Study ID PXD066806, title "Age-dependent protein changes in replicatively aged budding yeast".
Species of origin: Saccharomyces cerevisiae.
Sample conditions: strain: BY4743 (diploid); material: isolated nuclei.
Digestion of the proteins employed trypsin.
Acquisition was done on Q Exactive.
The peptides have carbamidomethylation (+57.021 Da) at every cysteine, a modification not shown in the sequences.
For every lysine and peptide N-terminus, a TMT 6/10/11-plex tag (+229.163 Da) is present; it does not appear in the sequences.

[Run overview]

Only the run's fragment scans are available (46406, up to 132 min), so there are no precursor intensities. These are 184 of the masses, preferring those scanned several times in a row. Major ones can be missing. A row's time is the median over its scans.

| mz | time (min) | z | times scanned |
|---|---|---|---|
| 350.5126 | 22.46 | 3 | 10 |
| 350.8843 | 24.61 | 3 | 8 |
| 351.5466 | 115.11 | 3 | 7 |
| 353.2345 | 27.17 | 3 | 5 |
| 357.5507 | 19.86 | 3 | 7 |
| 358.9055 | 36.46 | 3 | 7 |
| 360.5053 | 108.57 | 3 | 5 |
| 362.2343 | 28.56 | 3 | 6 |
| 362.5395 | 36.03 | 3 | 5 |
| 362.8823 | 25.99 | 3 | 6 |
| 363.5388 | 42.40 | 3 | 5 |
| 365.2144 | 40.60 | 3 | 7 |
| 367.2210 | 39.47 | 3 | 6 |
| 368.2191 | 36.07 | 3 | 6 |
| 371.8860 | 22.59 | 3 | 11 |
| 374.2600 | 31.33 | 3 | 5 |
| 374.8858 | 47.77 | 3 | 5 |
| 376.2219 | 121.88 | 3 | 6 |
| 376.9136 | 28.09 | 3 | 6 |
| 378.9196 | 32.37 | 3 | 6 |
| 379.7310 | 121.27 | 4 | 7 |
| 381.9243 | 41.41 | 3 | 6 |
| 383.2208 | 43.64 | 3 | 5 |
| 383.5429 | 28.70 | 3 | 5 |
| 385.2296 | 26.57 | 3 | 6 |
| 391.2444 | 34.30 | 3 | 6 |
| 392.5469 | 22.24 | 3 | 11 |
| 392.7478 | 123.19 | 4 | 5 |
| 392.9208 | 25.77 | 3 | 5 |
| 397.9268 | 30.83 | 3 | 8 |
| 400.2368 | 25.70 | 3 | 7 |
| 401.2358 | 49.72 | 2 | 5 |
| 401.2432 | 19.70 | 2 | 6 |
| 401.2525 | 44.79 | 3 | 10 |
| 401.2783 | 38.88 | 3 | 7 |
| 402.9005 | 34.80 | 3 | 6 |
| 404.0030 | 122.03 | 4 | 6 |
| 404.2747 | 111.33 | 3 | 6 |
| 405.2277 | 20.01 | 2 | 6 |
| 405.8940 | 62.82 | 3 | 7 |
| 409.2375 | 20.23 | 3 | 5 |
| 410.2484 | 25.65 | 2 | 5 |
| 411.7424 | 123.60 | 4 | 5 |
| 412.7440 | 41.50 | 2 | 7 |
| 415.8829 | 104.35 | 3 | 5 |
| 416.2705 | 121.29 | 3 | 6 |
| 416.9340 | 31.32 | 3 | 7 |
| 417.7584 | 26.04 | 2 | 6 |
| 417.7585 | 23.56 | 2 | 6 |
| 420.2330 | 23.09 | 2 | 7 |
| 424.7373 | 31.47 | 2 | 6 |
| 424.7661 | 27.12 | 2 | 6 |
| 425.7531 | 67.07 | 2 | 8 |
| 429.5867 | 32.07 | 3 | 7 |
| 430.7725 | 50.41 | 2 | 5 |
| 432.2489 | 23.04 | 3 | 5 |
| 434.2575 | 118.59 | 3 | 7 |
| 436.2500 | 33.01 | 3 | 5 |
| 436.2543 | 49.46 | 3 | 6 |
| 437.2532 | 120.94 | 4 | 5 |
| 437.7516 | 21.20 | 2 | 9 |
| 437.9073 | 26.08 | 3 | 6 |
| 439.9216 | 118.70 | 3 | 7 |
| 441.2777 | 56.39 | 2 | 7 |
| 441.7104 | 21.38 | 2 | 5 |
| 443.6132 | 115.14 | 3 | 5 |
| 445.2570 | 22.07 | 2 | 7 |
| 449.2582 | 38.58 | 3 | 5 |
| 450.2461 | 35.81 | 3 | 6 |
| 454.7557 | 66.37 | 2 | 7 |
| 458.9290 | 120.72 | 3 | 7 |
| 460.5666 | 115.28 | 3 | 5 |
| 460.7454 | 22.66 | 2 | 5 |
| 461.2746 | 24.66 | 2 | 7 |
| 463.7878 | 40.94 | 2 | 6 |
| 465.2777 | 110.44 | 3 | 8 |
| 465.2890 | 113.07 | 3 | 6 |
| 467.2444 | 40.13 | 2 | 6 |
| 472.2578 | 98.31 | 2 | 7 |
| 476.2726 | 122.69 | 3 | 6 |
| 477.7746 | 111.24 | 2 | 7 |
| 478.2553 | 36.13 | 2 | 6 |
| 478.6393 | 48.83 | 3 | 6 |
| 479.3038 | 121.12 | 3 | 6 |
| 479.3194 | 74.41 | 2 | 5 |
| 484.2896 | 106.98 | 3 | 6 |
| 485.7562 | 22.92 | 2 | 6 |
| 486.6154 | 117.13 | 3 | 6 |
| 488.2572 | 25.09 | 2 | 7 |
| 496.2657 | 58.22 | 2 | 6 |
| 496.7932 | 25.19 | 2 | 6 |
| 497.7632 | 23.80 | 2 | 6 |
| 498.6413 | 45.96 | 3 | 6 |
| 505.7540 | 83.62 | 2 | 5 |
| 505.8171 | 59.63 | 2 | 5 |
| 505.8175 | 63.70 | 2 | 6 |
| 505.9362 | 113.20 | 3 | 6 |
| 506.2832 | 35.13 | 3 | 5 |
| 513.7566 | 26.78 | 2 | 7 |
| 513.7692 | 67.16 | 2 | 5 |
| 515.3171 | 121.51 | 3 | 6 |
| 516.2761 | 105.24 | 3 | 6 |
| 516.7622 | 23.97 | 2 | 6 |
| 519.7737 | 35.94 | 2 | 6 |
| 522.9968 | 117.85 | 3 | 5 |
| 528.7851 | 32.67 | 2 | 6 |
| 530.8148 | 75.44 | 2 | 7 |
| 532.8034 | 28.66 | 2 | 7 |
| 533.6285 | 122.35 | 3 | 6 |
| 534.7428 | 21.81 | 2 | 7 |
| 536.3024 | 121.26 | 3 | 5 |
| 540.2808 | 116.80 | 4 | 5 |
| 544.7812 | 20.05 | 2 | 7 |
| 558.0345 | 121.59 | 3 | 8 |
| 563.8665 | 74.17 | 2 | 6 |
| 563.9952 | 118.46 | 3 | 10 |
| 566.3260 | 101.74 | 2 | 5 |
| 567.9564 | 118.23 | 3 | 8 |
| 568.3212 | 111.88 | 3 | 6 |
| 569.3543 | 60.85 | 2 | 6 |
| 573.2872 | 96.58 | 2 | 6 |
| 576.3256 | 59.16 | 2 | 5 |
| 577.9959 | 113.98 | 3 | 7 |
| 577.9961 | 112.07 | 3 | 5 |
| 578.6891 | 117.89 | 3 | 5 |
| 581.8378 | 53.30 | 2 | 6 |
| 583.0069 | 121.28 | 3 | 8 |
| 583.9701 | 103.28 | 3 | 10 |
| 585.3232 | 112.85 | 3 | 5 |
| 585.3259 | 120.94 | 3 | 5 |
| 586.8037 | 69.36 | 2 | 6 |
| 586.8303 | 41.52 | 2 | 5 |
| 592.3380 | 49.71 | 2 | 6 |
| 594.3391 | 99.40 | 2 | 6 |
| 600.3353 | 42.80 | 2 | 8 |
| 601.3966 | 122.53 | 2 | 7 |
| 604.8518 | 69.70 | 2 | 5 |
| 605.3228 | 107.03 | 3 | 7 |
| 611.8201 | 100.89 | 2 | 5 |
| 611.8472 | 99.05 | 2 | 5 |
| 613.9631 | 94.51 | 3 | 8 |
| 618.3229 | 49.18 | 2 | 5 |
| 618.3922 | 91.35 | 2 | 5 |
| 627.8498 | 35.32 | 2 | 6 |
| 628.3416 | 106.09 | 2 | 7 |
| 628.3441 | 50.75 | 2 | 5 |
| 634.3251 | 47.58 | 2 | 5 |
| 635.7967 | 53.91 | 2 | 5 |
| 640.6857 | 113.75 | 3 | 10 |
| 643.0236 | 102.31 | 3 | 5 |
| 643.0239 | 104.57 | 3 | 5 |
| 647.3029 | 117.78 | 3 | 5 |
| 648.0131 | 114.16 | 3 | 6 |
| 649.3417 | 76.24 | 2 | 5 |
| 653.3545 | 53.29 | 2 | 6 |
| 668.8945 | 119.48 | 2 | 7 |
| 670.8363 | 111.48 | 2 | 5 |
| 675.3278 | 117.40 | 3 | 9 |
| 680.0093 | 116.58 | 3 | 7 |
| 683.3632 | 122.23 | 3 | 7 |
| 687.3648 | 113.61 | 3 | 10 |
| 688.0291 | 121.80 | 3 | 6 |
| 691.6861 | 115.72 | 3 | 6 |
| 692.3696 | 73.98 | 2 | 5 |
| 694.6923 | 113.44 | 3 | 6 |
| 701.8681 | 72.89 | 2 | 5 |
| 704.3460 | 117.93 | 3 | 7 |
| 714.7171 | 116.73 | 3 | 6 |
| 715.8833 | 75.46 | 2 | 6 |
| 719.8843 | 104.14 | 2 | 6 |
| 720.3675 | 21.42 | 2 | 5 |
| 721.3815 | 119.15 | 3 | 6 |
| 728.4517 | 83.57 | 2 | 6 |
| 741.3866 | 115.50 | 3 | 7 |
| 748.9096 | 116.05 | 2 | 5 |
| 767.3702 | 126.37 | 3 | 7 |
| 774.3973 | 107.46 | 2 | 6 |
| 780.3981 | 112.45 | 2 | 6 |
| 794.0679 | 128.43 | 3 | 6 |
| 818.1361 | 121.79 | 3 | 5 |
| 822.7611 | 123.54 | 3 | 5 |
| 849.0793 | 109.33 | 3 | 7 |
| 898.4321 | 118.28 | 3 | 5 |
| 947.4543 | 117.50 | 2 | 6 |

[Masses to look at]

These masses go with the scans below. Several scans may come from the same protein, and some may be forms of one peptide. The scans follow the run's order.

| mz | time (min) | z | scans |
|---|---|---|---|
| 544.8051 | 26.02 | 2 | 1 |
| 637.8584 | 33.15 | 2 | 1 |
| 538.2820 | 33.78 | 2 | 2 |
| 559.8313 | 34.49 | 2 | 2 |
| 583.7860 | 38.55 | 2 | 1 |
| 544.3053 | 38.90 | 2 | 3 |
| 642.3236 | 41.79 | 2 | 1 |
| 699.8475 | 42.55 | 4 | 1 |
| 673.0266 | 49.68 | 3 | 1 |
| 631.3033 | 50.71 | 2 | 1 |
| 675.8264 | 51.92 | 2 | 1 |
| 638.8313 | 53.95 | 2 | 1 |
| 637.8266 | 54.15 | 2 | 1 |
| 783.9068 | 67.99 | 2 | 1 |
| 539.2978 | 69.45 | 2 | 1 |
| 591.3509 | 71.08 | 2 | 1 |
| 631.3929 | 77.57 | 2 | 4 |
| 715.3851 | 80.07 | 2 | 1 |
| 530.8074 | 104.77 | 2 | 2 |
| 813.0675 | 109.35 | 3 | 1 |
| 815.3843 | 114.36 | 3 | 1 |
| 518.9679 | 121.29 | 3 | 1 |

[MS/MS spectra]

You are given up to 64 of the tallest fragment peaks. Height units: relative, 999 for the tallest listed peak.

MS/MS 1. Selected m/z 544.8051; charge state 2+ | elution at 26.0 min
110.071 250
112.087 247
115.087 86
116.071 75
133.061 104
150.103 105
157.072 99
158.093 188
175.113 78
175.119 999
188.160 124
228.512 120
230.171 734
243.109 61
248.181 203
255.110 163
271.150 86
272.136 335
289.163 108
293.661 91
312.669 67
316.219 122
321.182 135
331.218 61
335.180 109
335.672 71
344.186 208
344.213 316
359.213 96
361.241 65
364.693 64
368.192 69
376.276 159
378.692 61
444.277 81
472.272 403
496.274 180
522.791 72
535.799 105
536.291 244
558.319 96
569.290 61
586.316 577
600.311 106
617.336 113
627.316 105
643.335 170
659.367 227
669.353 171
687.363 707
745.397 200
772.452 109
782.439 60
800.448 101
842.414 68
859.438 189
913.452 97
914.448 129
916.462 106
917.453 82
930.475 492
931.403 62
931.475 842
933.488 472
Annotated peaks: 175.119 [y1] | 289.163 [y2] | 617.336 [y5] | 745.397 [y6] | 344.213 [b1] | 472.272 [b2] | 586.316 [b3] | 687.363 [b4] | 800.448 [b5] | 158.093 [y1-NH3] | 271.150 [y2-H2O] | 272.136 [y2-NH3] | 600.311 [y5-NH3] | 364.693 [y6-NH3²⁺] | 569.290 [b3-NH3] | 669.353 [b4-H2O] | 782.439 [b5-H2O] | 316.219 [a1] | 444.277 [a2] | 558.319 [a3] | 659.367 [a4] | 772.452 [a5] | 535.799 [precursor-H2O²⁺] | 536.291 [precursor-NH3²⁺] | 243.109 [internal QN] | 112.087 [R-NH3 immonium] | 230.171 [intact tag]
Hits:
  NQNTINR (prob. 0.98)
Protein: Clathrin heavy chain (CHC1, P22137)

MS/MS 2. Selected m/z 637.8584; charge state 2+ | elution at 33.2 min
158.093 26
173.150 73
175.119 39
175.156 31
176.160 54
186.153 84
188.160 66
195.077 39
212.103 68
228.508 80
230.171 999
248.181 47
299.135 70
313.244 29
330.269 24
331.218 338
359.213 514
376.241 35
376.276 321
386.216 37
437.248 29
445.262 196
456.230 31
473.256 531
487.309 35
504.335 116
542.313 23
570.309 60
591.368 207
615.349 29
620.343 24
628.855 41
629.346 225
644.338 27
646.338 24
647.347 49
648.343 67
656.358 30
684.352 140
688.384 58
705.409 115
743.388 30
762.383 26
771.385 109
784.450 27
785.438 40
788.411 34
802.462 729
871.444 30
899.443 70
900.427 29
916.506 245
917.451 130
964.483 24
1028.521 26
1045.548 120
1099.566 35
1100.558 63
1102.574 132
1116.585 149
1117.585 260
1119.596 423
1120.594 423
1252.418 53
Annotated peaks: 376.276 [y1] | 504.335 [y2] | 591.368 [y3] | 705.409 [y4] | 802.462 [y5] | 916.506 [y6] | 359.213 [b1] | 473.256 [b2] | 570.309 [b3] | 684.352 [b4] | 771.385 [b5] | 899.443 [b6] | 487.309 [y2-NH3] | 688.384 [y4-NH3] | 784.450 [y5-H2O] | 785.438 [y5-NH3] | 456.230 [b2-NH3] | 331.218 [a1] | 445.262 [a2] | 542.313 [a3] | 656.358 [a4] | 743.388 [a5] | 871.444 [a6] | 628.855 [precursor-H2O²⁺] | 629.346 [precursor-NH3²⁺] | 212.103 [internal NP] | 299.135 [internal PNS] | 230.171 [intact tag]
Hits:
  ENPNSQK (prob. 0.99)
Protein: Replication factor A protein 1 (RFA1, P22336)

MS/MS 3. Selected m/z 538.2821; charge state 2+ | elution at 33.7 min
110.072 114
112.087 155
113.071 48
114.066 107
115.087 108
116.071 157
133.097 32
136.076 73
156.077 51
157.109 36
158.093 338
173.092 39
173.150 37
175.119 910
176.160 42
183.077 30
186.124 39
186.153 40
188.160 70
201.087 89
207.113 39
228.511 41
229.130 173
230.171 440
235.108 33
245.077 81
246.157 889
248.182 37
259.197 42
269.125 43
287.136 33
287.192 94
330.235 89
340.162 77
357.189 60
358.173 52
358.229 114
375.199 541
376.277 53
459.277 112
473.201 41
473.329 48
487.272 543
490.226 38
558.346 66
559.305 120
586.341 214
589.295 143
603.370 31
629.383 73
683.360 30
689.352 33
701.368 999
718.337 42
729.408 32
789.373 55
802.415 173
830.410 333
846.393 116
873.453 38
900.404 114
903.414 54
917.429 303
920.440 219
Annotated peaks: 175.119 [y1] | 246.157 [y2] | 375.199 [y3] | 490.226 [y4] | 589.295 [y5] | 718.337 [y6] | 789.373 [y7] | 287.192 [b1] | 358.229 [b2] | 487.272 [b3] | 586.341 [b4] | 701.368 [b5] | 830.410 [b6] | 157.109 [y1-H2O] | 158.093 [y1-NH3] | 229.130 [y2-NH3] | 357.189 [y3-H2O] | 358.173 [y3-NH3] | 473.201 [y4-NH3] | 683.360 [b5-H2O] | 259.197 [a1] | 330.235 [a2] | 459.277 [a3] | 558.346 [a4] | 802.415 [a6] | 173.092 [internal AE-CO] | 183.077 [internal AE-H2O] | 201.087 [internal AE] | 245.077 [internal DE] | 112.087 [R-NH3 immonium] | 230.171 [intact tag]
Hits:
  GAEVDEAR (prob. 0.99)
Protein: Large ribosomal subunit protein P2B (RPP2B, P02400)

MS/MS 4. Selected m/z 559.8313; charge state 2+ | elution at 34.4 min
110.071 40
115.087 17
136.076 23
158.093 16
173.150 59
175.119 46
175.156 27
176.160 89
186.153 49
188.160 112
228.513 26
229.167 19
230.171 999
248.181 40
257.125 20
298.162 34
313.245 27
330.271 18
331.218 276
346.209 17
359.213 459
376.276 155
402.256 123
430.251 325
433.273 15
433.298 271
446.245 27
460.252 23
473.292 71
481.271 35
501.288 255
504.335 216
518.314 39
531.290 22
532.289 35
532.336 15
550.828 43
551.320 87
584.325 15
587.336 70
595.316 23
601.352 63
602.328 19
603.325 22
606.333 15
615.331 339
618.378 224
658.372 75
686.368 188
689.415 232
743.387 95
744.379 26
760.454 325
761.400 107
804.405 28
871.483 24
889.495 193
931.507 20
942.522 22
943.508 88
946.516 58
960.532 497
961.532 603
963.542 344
Annotated peaks: 376.276 [y1] | 433.298 [y2] | 504.335 [y3] | 618.378 [y4] | 689.415 [y5] | 760.454 [y6] | 359.213 [b1] | 430.251 [b2] | 501.288 [b3] | 615.331 [b4] | 686.368 [b5] | 743.387 [b6] | 601.352 [y4-NH3] | 331.218 [a1] | 402.256 [a2] | 473.292 [a3] | 587.336 [a4] | 658.372 [a5] | 550.828 [precursor-H2O²⁺] | 551.320 [precursor-NH3²⁺] | 257.125 [internal AAN] | 230.171 [intact tag]
Hits:
  EAANAGK (prob. 0.99)
Protein: Secretory component protein SHR3 (SHR3, Q02774)

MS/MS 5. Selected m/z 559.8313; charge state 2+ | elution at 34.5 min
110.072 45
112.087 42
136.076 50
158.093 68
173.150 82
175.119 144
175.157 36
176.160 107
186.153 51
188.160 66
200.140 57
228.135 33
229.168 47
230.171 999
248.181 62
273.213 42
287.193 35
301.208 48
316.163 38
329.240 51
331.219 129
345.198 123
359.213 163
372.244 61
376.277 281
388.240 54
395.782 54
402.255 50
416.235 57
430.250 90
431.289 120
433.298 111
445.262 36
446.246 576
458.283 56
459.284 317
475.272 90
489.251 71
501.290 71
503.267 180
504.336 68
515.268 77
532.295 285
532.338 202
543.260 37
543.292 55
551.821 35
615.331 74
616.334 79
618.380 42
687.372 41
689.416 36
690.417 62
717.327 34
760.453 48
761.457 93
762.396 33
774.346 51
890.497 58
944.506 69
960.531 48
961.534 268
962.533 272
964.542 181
The same precursor as scan 4 and at about the same time. The peaks in common include scan 4's b3, b4, y1, y2, y3, y4, y5 and y6.
Annotated peaks: 376.277 [y1] | 433.298 [y2] | 504.336 [y3] | 618.380 [y4] | 689.416 [y5] | 760.453 [y6] | 359.213 [b1] | 430.250 [b2] | 501.290 [b3] | 615.331 [b4] | 331.219 [a1] | 402.255 [a2] | 230.171 [intact tag]
Hits:
  EAANAGK (prob. 0.99)
Protein: Secretory component protein SHR3 (SHR3, Q02774)

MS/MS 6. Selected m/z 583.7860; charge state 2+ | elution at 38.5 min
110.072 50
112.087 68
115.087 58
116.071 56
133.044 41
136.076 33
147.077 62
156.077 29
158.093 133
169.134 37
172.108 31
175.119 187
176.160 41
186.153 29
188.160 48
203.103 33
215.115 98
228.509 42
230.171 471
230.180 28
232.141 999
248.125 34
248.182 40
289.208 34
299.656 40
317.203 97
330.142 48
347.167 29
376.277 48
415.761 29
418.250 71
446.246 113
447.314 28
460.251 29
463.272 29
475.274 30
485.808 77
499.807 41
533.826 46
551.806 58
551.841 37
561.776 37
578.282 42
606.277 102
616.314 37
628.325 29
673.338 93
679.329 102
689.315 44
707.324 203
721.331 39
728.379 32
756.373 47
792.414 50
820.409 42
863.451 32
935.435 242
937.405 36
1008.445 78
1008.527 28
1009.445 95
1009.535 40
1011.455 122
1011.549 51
Annotated peaks: 175.119 [y1] | 232.141 [y2] | 347.167 [y3] | 460.251 [y4] | 721.331 [y6] | 317.203 [b1] | 446.246 [b2] | 606.277 [b3] | 707.324 [b4] | 820.409 [b5] | 935.435 [b6] | 158.093 [y1-NH3] | 215.115 [y2-NH3] | 330.142 [y3-NH3] | 689.315 [b4-H2O] | 289.208 [a1] | 418.250 [a2] | 578.282 [a3] | 679.329 [a4] | 792.414 [a5] | 112.087 [R-NH3 immonium] | 133.044 [C(cam) immonium] | 230.171 [intact tag]
Hits:
  SECTIDGR (prob. 0.99)
Protein: Protein SOK1 (SOK1, P40317)

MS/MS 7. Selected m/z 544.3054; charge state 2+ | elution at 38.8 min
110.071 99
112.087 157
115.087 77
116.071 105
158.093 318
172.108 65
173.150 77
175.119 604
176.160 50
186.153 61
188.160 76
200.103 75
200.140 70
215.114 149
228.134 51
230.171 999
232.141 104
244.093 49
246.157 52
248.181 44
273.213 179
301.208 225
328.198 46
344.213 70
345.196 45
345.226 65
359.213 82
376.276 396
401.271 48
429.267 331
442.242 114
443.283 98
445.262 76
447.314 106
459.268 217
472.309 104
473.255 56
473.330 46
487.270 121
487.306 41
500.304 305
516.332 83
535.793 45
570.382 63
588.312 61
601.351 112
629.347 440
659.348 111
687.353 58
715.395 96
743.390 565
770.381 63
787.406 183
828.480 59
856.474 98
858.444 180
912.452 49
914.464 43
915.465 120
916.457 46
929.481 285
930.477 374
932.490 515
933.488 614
Annotated peaks: 175.119 [y1] | 232.141 [y2] | 345.226 [y3] | 459.268 [y4] | 588.312 [y5] | 659.348 [y6] | 787.406 [y7] | 301.208 [b1] | 429.267 [b2] | 500.304 [b3] | 629.347 [b4] | 743.390 [b5] | 856.474 [b6] | 158.093 [y1-NH3] | 215.114 [y2-NH3] | 328.198 [y3-NH3] | 442.242 [y4-NH3] | 770.381 [y7-NH3] | 273.213 [a1] | 401.271 [a2] | 472.309 [a3] | 601.351 [a4] | 715.395 [a5] | 828.480 [a6] | 535.793 [precursor-NH3²⁺] | 172.108 [internal QA-CO] | 200.103 [internal QA] | 200.140 [internal NL-CO] | 228.134 [internal NL] | 244.093 [internal EN] | 112.087 [R-NH3 immonium] | 230.171 [intact tag]
Hits:
  AQAENLGR (prob. 0.99)
Protein: Replication factor A protein 1 (RFA1, P22336)

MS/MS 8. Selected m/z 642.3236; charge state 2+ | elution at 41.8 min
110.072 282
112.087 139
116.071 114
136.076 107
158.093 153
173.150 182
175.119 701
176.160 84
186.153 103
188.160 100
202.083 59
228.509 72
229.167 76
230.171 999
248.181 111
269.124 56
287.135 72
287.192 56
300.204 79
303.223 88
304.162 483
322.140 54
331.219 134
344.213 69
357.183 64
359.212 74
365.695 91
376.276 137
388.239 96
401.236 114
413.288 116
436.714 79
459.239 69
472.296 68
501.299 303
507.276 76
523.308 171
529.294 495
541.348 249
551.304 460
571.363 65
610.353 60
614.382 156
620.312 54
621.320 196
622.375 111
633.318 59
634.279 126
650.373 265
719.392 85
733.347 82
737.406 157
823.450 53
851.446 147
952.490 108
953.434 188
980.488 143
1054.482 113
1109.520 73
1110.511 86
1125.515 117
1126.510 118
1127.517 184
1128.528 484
Annotated peaks: 175.119 [y1] | 304.162 [y2] | 634.279 [y5] | 733.347 [y6] | 953.434 [y8] | 331.219 [b1] | 388.239 [b2] | 551.304 [b3] | 650.373 [b4] | 737.406 [b5] | 851.446 [b6] | 980.488 [b7] | 158.093 [y1-NH3] | 287.135 [y2-NH3] | 719.392 [b5-H2O] | 303.223 [a1] | 523.308 [a3] | 622.375 [a4] | 823.450 [a6] | 952.490 [a7] | 633.318 [precursor-H2O²⁺] | 112.087 [R-NH3 immonium] | 136.076 [Y immonium] | 230.171 [intact tag]
Hits:
  TGYVSNEER (prob. 0.99)
Protein: Respiratory supercomplex factor 2, mitochondrial (RCF2, P53721)

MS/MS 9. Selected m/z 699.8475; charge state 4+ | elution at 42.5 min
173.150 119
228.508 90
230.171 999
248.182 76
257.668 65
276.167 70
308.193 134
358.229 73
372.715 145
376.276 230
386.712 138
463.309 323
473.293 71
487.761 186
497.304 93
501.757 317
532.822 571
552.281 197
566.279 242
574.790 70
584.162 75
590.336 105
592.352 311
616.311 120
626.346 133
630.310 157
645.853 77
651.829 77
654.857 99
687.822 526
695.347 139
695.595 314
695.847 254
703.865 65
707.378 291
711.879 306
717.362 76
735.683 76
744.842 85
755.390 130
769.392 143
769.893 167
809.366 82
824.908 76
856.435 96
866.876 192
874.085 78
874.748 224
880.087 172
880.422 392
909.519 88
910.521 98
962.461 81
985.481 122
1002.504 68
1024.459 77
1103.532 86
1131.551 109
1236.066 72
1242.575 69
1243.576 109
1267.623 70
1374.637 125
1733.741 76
Annotated peaks: 376.276 [y1] | 463.309 [y2] | 592.352 [y3] | 707.378 [y4] | 532.822 [y5²⁺] | 590.336 [y6²⁺] | 654.857 [y7²⁺] | 711.879 [y8²⁺] | 769.392 [y9²⁺] | 962.461 [y12²⁺] | 358.229 [b1] | 257.668 [b2²⁺] | 386.712 [b4²⁺] | 1002.504 [b6] | 501.757 [b6²⁺] | 1131.551 [b7] | 566.279 [b7²⁺] | 630.310 [b8²⁺] | 1374.637 [b9] | 687.822 [b9²⁺] | 744.842 [b10²⁺] | 809.366 [b11²⁺] | 866.876 [b12²⁺] | 735.683 [b14³⁺] | 645.853 [y7-H2O²⁺] | 824.908 [y10-NH3²⁺] | 497.304 [b2-NH3] | 626.346 [b3-NH3] | 755.390 [b4-NH3] | 856.435 [b5-NH3] | 985.481 [b6-NH3] | 1242.575 [b8-NH3] | 695.347 [precursor-H2O⁴⁺] | 695.595 [precursor-NH3⁴⁺] | 473.293 [internal DK] | 717.362 [internal EDKD] | 230.171 [intact tag] | 695.847 [precursor-NH3⁴⁺ isotope] | 769.893 [y9²⁺ isotope]
Hits:
  QREETEEQDNEDKDESK (prob. 0.99)
Protein: Choline-phosphate cytidylyltransferase (PCT1, P13259)

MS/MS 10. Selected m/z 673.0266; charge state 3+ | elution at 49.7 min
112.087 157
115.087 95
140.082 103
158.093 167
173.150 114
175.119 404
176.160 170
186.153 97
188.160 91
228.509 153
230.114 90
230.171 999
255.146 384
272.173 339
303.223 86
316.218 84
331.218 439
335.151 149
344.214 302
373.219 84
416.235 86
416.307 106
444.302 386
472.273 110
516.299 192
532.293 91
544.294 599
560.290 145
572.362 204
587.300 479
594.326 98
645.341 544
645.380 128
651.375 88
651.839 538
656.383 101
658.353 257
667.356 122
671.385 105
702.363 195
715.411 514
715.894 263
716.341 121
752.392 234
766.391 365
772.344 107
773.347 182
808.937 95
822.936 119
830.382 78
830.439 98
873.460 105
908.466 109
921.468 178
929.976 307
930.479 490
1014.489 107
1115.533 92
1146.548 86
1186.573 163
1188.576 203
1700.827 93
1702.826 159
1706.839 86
Annotated peaks: 175.119 [y1] | 272.173 [y2] | 373.219 [y3] | 715.411 [y6] | 830.439 [y7] | 651.375 [y9²⁺] | 715.894 [y10²⁺] | 344.214 [b1] | 472.273 [b2] | 587.300 [b3] | 716.341 [b4] | 830.382 [b5] | 594.326 [b6²⁺] | 651.839 [b7²⁺] | 702.363 [b8²⁺] | 766.391 [b9²⁺] | 822.936 [b10²⁺] | 873.460 [b11²⁺] | 158.093 [y1-NH3] | 255.146 [y2-NH3] | 316.218 [a1] | 667.356 [precursor-NH3³⁺] | 112.087 [R-NH3 immonium] | 230.171 [intact tag]
Hits:
  NQDENKDTQLTPR (prob. 0.99)
Protein: Choline-phosphate cytidylyltransferase (PCT1, P13259)

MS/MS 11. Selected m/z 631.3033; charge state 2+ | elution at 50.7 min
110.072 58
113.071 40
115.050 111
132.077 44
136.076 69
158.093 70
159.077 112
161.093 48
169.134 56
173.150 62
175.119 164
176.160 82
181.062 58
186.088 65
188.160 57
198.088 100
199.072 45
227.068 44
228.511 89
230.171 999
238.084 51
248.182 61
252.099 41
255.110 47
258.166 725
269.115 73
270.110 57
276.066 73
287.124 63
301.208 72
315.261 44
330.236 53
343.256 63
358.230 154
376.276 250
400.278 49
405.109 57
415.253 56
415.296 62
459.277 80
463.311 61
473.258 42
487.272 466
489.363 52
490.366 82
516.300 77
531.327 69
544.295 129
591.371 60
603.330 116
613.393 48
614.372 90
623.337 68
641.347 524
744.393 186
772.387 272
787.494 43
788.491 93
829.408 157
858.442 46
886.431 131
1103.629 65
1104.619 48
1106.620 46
Annotated peaks: 161.093 [y2] | 358.230 [b1] | 487.272 [b2] | 641.347 [b4] | 772.387 [b5] | 829.408 [b6] | 886.431 [b7] | 623.337 [b4-H2O] | 330.236 [a1] | 459.277 [a2] | 744.393 [a5] | 230.171 [intact tag]
Hits:
  QEPGMGGQSAA (prob. 0.99)
Protein: Replication factor A protein 1 (RFA1, P22336)

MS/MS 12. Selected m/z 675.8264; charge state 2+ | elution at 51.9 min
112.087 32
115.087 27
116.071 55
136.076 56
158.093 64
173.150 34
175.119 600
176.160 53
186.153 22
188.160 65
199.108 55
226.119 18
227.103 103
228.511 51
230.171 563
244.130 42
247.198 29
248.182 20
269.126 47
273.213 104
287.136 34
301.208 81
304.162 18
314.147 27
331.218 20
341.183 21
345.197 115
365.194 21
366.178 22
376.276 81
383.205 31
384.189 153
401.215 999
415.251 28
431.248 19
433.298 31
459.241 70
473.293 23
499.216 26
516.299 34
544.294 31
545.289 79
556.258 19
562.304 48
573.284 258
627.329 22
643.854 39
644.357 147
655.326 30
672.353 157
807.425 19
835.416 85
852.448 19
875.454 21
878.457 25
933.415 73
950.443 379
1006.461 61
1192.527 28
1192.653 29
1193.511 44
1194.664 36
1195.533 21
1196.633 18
Annotated peaks: 175.119 [y1] | 304.162 [y2] | 401.215 [y3] | 1006.461 [y8] | 345.197 [b1] | 459.241 [b2] | 573.284 [b3] | 672.353 [b4] | 835.416 [b5] | 950.443 [b6] | 158.093 [y1-NH3] | 287.136 [y2-NH3] | 383.205 [y3-H2O] | 384.189 [y3-NH3] | 499.216 [y4-NH3] | 556.258 [b3-NH3] | 655.326 [b4-NH3] | 933.415 [b6-NH3] | 431.248 [a2] | 545.289 [a3] | 644.357 [a4] | 807.425 [a5] | 199.108 [internal PE-CO] | 227.103 [internal PE] | 112.087 [R-NH3 immonium] | 136.076 [Y immonium] | 230.171 [intact tag]
Hits:
  DNNVYDPER (prob. 0.99)
Protein: Clathrin heavy chain (CHC1, P22137)

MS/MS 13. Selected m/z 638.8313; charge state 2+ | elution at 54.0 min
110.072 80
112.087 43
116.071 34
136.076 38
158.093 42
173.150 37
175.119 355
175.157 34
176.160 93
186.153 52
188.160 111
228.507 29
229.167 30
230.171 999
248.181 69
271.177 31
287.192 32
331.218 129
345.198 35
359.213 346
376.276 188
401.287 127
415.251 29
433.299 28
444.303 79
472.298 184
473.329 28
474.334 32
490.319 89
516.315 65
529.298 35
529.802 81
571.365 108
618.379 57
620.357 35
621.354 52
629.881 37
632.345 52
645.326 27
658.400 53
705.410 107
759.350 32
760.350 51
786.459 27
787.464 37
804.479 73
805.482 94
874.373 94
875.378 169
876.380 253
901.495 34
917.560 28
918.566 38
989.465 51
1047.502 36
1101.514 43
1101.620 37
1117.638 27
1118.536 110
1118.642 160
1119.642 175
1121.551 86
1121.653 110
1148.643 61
Annotated peaks: 175.119 [y1] | 401.287 [y3] | 516.315 [y4] | 287.192 [b1] | 415.251 [b2] | 529.298 [b3] | 759.350 [b5] | 874.373 [b6] | 158.093 [y1-NH3] | 271.177 [y2-NH3] | 112.087 [R-NH3 immonium] | 230.171 [intact tag] | 760.350 [b5 isotope] | 875.378 [b6 isotope] | 876.380 [b6 2nd isotope]
Hits:
  GQNDDDLIR isolated at M+2 (prob. 0.80)
Protein: Clathrin heavy chain (CHC1, P22137), if the peptide is right

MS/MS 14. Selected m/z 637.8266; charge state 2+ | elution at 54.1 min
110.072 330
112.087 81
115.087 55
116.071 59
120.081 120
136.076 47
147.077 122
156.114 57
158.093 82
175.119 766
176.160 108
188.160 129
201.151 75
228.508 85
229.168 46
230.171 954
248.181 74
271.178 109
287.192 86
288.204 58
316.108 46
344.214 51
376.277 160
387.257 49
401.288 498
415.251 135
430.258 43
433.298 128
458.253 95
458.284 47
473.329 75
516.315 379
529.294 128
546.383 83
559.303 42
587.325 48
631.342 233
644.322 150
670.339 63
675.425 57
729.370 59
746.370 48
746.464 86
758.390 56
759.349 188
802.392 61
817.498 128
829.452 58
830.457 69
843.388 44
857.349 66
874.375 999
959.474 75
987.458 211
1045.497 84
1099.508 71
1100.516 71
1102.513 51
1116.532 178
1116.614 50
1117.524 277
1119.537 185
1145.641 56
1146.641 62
Annotated peaks: 175.119 [y1] | 288.204 [y2] | 401.288 [y3] | 516.315 [y4] | 631.342 [y5] | 746.370 [y6] | 287.192 [b1] | 415.251 [b2] | 529.294 [b3] | 644.322 [b4] | 759.349 [b5] | 874.375 [b6] | 987.458 [b7] | 158.093 [y1-NH3] | 271.178 [y2-NH3] | 843.388 [y7-NH3] | 857.349 [b6-NH3] | 387.257 [a2] | 112.087 [R-NH3 immonium] | 230.171 [intact tag]
Hits:
  GQNDDDLIR (prob. 0.99)
Protein: Clathrin heavy chain (CHC1, P22137)

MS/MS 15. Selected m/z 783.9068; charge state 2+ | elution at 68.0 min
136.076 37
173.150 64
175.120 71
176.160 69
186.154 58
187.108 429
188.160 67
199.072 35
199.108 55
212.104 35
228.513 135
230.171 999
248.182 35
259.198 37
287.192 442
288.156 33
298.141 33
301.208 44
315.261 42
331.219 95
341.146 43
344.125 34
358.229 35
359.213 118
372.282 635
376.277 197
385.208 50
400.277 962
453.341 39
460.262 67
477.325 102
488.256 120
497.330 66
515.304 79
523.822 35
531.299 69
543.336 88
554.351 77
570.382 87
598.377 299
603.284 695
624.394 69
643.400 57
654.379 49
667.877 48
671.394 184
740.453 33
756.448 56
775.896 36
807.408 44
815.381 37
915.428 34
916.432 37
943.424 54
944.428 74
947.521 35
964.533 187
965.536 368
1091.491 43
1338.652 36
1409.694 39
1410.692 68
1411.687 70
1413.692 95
Annotated peaks: 376.277 [y1] | 477.325 [y2] | 624.394 [y3] | 964.533 [y6] | 359.213 [b1] | 488.256 [b2] | 603.284 [b3] | 943.424 [b6] | 331.219 [a1] | 460.262 [a2] | 915.428 [a6] | 341.146 [internal PNE] | 230.171 [intact tag] | 916.432 [a6 isotope]
Hits:
  EEDPNEFTK (prob. 0.98)
Protein: Replication factor A protein 1 (RFA1, P22336)

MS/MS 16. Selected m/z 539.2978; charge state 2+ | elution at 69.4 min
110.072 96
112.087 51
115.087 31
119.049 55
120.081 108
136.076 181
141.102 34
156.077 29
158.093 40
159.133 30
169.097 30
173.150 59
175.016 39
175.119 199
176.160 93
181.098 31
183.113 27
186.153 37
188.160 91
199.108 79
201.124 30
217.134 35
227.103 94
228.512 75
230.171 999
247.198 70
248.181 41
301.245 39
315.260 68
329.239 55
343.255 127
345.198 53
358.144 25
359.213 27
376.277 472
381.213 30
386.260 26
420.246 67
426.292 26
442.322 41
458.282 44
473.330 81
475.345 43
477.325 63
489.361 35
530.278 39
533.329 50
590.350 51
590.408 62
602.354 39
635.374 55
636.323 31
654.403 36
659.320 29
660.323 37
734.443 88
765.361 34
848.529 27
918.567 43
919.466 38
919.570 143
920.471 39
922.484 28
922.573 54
Annotated peaks: -
Hits: none found

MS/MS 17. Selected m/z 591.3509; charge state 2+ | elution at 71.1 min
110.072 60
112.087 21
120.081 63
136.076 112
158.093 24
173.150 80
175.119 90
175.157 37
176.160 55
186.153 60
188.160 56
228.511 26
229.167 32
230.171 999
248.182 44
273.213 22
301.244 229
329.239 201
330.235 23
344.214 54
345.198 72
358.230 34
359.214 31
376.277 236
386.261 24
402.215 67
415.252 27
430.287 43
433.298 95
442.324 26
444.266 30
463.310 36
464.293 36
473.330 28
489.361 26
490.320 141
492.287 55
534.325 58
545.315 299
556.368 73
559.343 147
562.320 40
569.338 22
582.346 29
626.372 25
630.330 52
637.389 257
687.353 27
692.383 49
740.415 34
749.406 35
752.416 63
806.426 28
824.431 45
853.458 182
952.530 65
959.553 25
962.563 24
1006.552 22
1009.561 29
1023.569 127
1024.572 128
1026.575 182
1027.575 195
Annotated peaks: 376.277 [y1] | 433.298 [y2] | 490.320 [y3] | 637.389 [y4] | 752.416 [y5] | 853.458 [y6] | 329.239 [b1] | 430.287 [b2] | 545.315 [b3] | 692.383 [b4] | 749.406 [b5] | 806.426 [b6] | 301.244 [a1] | 582.346 [precursor-H2O²⁺] | 120.081 [F immonium] | 230.171 [intact tag]
Hits:
  VTDFGGK (prob. 0.99)
Protein: Replication factor A protein 1 (RFA1, P22336)

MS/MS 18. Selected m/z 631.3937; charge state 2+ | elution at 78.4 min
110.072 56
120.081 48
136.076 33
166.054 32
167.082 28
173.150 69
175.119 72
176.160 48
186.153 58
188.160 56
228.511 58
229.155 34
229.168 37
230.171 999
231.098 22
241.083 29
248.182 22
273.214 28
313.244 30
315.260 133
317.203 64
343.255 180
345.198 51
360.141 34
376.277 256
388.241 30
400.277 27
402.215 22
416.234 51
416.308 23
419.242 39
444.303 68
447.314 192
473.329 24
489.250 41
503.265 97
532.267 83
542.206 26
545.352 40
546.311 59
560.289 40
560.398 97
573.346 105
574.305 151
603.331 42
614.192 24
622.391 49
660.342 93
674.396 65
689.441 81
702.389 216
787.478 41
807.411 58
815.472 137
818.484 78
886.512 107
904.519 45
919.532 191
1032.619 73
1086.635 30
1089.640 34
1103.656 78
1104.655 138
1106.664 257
Annotated peaks: 376.277 [y1] | 447.314 [y2] | 560.398 [y3] | 689.441 [y4] | 818.484 [y5] | 919.532 [y6] | 343.255 [b1] | 444.303 [b2] | 573.346 [b3] | 702.389 [b4] | 815.472 [b5] | 886.512 [b6] | 315.260 [a1] | 416.308 [a2] | 545.352 [a3] | 674.396 [a4] | 787.478 [a5] | 622.391 [precursor-H2O²⁺] | 360.141 [internal TEE] | 230.171 [intact tag]
Hits:
  ITEELAK (prob. 0.65)
  LTEELAK (prob. 0.25)
I/L variants: identical fragment masses.
Protein: Clathrin heavy chain (CHC1, P22137) (or a close relative)

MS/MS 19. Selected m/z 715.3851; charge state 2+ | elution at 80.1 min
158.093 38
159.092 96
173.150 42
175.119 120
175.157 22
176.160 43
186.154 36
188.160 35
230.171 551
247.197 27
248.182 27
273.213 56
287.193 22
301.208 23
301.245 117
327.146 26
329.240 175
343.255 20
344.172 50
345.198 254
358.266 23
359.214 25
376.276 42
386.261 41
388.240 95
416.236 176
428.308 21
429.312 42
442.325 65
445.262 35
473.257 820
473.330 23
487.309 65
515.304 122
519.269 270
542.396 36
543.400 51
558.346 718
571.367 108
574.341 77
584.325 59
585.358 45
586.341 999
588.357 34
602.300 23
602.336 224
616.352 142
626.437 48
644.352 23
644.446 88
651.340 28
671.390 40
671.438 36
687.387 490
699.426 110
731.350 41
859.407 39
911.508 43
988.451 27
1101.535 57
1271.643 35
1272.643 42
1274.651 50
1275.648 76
Annotated peaks: 175.119 [y1] | 519.269 [y4] | 731.350 [y6] | 859.407 [y7] | 988.451 [y8] | 1101.535 [y9] | 329.240 [b1] | 442.325 [b2] | 571.367 [b3] | 699.426 [b4] | 911.508 [b6] | 158.093 [y1-NH3] | 344.172 [y2-NH3] | 301.245 [a1] | 159.092 [W immonium] | 230.171 [intact tag]
Hits:
  VLEQPDGTWR (prob. 0.99)
Protein: Replication factor A protein 1 (RFA1, P22336)

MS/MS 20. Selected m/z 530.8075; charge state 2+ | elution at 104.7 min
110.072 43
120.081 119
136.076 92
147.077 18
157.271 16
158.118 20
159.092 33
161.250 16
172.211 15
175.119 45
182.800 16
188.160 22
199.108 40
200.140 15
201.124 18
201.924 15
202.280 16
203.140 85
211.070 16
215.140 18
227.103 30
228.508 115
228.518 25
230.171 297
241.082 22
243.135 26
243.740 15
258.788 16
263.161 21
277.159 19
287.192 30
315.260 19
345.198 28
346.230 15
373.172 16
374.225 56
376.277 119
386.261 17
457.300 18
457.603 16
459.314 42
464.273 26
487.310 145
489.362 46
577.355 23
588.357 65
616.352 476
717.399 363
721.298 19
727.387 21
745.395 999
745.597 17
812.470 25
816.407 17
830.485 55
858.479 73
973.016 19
Annotated peaks: 203.140 [y2] | 287.192 [b1] | 374.225 [b2] | 487.310 [b3] | 616.352 [b4] | 745.395 [b5] | 858.479 [b6] | 727.387 [b5-H2O] | 346.230 [a2] | 459.314 [a3] | 588.357 [a4] | 717.399 [a5] | 830.485 [a6] | 201.124 [internal SL] | 215.140 [internal LE-CO] | 243.135 [internal LE] | 230.171 [intact tag]
Hits:
  GSLEEIIA (prob. 0.98)
Protein: Large ribosomal subunit protein P2B (RPP2B, P02400)

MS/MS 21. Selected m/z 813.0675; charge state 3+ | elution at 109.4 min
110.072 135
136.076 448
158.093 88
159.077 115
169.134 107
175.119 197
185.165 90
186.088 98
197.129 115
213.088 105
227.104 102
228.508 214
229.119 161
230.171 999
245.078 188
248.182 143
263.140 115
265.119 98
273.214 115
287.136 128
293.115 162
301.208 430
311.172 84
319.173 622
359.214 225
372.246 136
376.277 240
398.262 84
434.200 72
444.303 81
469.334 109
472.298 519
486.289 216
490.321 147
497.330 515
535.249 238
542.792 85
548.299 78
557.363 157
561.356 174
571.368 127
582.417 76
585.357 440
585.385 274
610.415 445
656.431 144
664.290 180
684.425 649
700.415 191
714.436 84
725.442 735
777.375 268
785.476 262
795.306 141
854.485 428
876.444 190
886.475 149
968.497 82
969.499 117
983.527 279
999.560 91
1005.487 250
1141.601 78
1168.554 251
Annotated peaks: 175.119 [y1] | 319.173 [y3] | 434.200 [y4] | 535.249 [y5] | 664.290 [y6] | 777.375 [y7] | 876.444 [y8] | 1005.487 [y9] | 1168.554 [y10] | 301.208 [b1] | 398.262 [b2] | 497.330 [b3] | 610.415 [b4] | 725.442 [b5] | 854.485 [b6] | 983.527 [b7] | 1141.601 [b9] | 158.093 [y1-NH3] | 273.214 [a1] | 469.334 [a3] | 582.417 [a4] | 159.077 [internal TG] | 169.134 [internal PV-CO] | 186.088 [internal GQ] | 197.129 [internal PV] | 229.119 [internal ID] | 245.078 [internal DE] | 265.119 [internal YE-CO] | 287.136 [internal TGQ] | 293.115 [internal YE] | 136.076 [Y immonium] | 230.171 [intact tag]
Hits:
  APVIDEETGQYEVLETDGSR (prob. 0.99)
Protein: Serine/threonine-protein kinase RIO1 (RIO1, Q12196)

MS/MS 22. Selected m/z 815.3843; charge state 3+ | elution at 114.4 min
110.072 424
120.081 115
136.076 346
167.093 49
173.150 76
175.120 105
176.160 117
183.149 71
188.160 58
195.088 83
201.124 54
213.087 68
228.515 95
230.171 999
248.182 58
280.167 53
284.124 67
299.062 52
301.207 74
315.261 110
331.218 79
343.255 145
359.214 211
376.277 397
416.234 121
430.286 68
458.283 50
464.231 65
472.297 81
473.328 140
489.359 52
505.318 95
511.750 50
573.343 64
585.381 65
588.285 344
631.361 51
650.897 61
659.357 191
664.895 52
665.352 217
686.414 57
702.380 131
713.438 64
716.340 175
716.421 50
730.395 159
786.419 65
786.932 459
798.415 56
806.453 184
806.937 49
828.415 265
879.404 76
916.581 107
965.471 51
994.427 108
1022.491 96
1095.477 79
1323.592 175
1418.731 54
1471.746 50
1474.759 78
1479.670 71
Annotated peaks: 376.277 [y1] | 505.318 [y2] | 665.352 [y3] | 828.415 [y4] | 965.471 [y5] | 1022.491 [y6] | 511.750 [y6²⁺] | 359.214 [b1] | 588.285 [b3] | 716.340 [b4] | 879.404 [b5] | 994.427 [b6] | 1095.477 [b7] | 1323.592 [b9] | 1479.670 [b11] | 331.218 [a1] | 110.072 [H immonium] | 136.076 [Y immonium] | 230.171 [intact tag]
Hits:
  ENDQYDTLDVGHYCEK (prob. 0.99)
Protein: Clathrin heavy chain (CHC1, P22137)

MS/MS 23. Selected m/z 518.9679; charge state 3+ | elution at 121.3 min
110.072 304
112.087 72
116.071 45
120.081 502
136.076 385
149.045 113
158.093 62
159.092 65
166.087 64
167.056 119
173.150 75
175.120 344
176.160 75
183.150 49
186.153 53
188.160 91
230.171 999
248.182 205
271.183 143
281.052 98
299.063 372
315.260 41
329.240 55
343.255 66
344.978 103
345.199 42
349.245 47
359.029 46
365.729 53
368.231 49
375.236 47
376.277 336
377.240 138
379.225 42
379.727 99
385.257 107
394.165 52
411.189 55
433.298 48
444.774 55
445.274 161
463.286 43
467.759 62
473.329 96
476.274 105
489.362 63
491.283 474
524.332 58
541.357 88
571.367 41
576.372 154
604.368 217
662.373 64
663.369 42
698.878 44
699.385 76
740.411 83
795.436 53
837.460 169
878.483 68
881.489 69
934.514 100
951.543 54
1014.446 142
Annotated peaks: 175.120 [y1] | 385.257 [y3] | 541.357 [y4] | 271.183 [y4²⁺] | 379.225 [y6²⁺] | 951.543 [y8] | 476.274 [y8²⁺] | 377.240 [b1] | 491.283 [b2] | 604.368 [b3] | 158.093 [y1-NH3] | 368.231 [y3-NH3] | 524.332 [y4-NH3] | 740.411 [y6-NH3] | 837.460 [y7-NH3] | 934.514 [y8-NH3] | 467.759 [y8-NH3²⁺] | 349.245 [a1] | 463.286 [a2] | 576.372 [a3] | 411.189 [internal PPTD] | 112.087 [R-NH3 immonium] | 120.081 [F immonium] | 230.171 [intact tag]
Hits:
  FNLPPTDRPIR (prob. 0.99)
Protein: Choline-phosphate cytidylyltransferase (PCT1, P13259)

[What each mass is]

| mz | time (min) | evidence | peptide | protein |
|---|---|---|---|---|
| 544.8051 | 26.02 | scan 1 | NQNTINR | CHC1 |
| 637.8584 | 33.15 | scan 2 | ENPNSQK | RFA1 |
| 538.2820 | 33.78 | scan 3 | GAEVDEAR | RPP2B |
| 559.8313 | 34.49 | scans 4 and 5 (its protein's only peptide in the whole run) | EAANAGK | SHR3 (rests on one peptide) |
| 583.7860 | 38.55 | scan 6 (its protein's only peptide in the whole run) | SECTIDGR | SOK1 (rests on one peptide) |
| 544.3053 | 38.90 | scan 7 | AQAENLGR | RFA1 |
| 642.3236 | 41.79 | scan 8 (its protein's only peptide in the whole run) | TGYVSNEER | RCF2 (rests on one peptide) |
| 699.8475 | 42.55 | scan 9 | QREETEEQDNEDKDESK | PCT1 |
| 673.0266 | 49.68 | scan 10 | NQDENKDTQLTPR | PCT1 |
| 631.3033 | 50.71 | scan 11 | QEPGMGGQSAA | RFA1 |
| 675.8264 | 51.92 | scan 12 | DNNVYDPER | CHC1 |
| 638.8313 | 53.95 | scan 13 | GQNDDDLIR isolated at M+2 (uncertain) | CHC1, if the peptide is right |
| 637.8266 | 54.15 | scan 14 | GQNDDDLIR | CHC1 |
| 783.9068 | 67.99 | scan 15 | EEDPNEFTK | RFA1 |
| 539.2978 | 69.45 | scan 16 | unassigned | - |
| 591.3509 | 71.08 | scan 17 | VTDFGGK | RFA1 |
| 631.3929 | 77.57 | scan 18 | ITEELAK (I or L uncertain) | CHC1 (or a close relative) |
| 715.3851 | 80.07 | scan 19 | VLEQPDGTWR | RFA1 |
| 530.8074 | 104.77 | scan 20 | GSLEEIIA | RPP2B |
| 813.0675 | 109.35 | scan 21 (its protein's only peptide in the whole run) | APVIDEETGQYEVLETDGSR | RIO1 (rests on one peptide) |
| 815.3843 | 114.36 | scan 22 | ENDQYDTLDVGHYCEK | CHC1 |
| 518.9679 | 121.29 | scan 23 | FNLPPTDRPIR | PCT1 |

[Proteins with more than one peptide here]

- Scans 1, 12, 14, 18 and 22: 5 peptides of Clathrin heavy chain (CHC1, P22137). These scans cover residues 398-404, 756-764, 902-917, 930-938 and 1619-1625 of its 1653 residues. 1 of the peptides could also come from a close relative. Scan 13 may belong here too.
- Scans 2, 7, 11, 15, 17 and 19: 6 peptides of Replication factor A protein 1 (RFA1, P22336). These scans cover residues 174-180, 382-388, 428-438, 453-460, 495-504 and 557-565 of its 621 residues.
- Scans 3 and 20: 2 peptides of Large ribosomal subunit protein P2B (RPP2B, P02400). These scans cover residues 31-38 and 50-57 of its 110 residues.
- Scans 9, 10 and 23: 3 peptides of Choline-phosphate cytidylyltransferase (PCT1, P13259). These scans cover residues 32-61 and 95-105 of its 424 residues.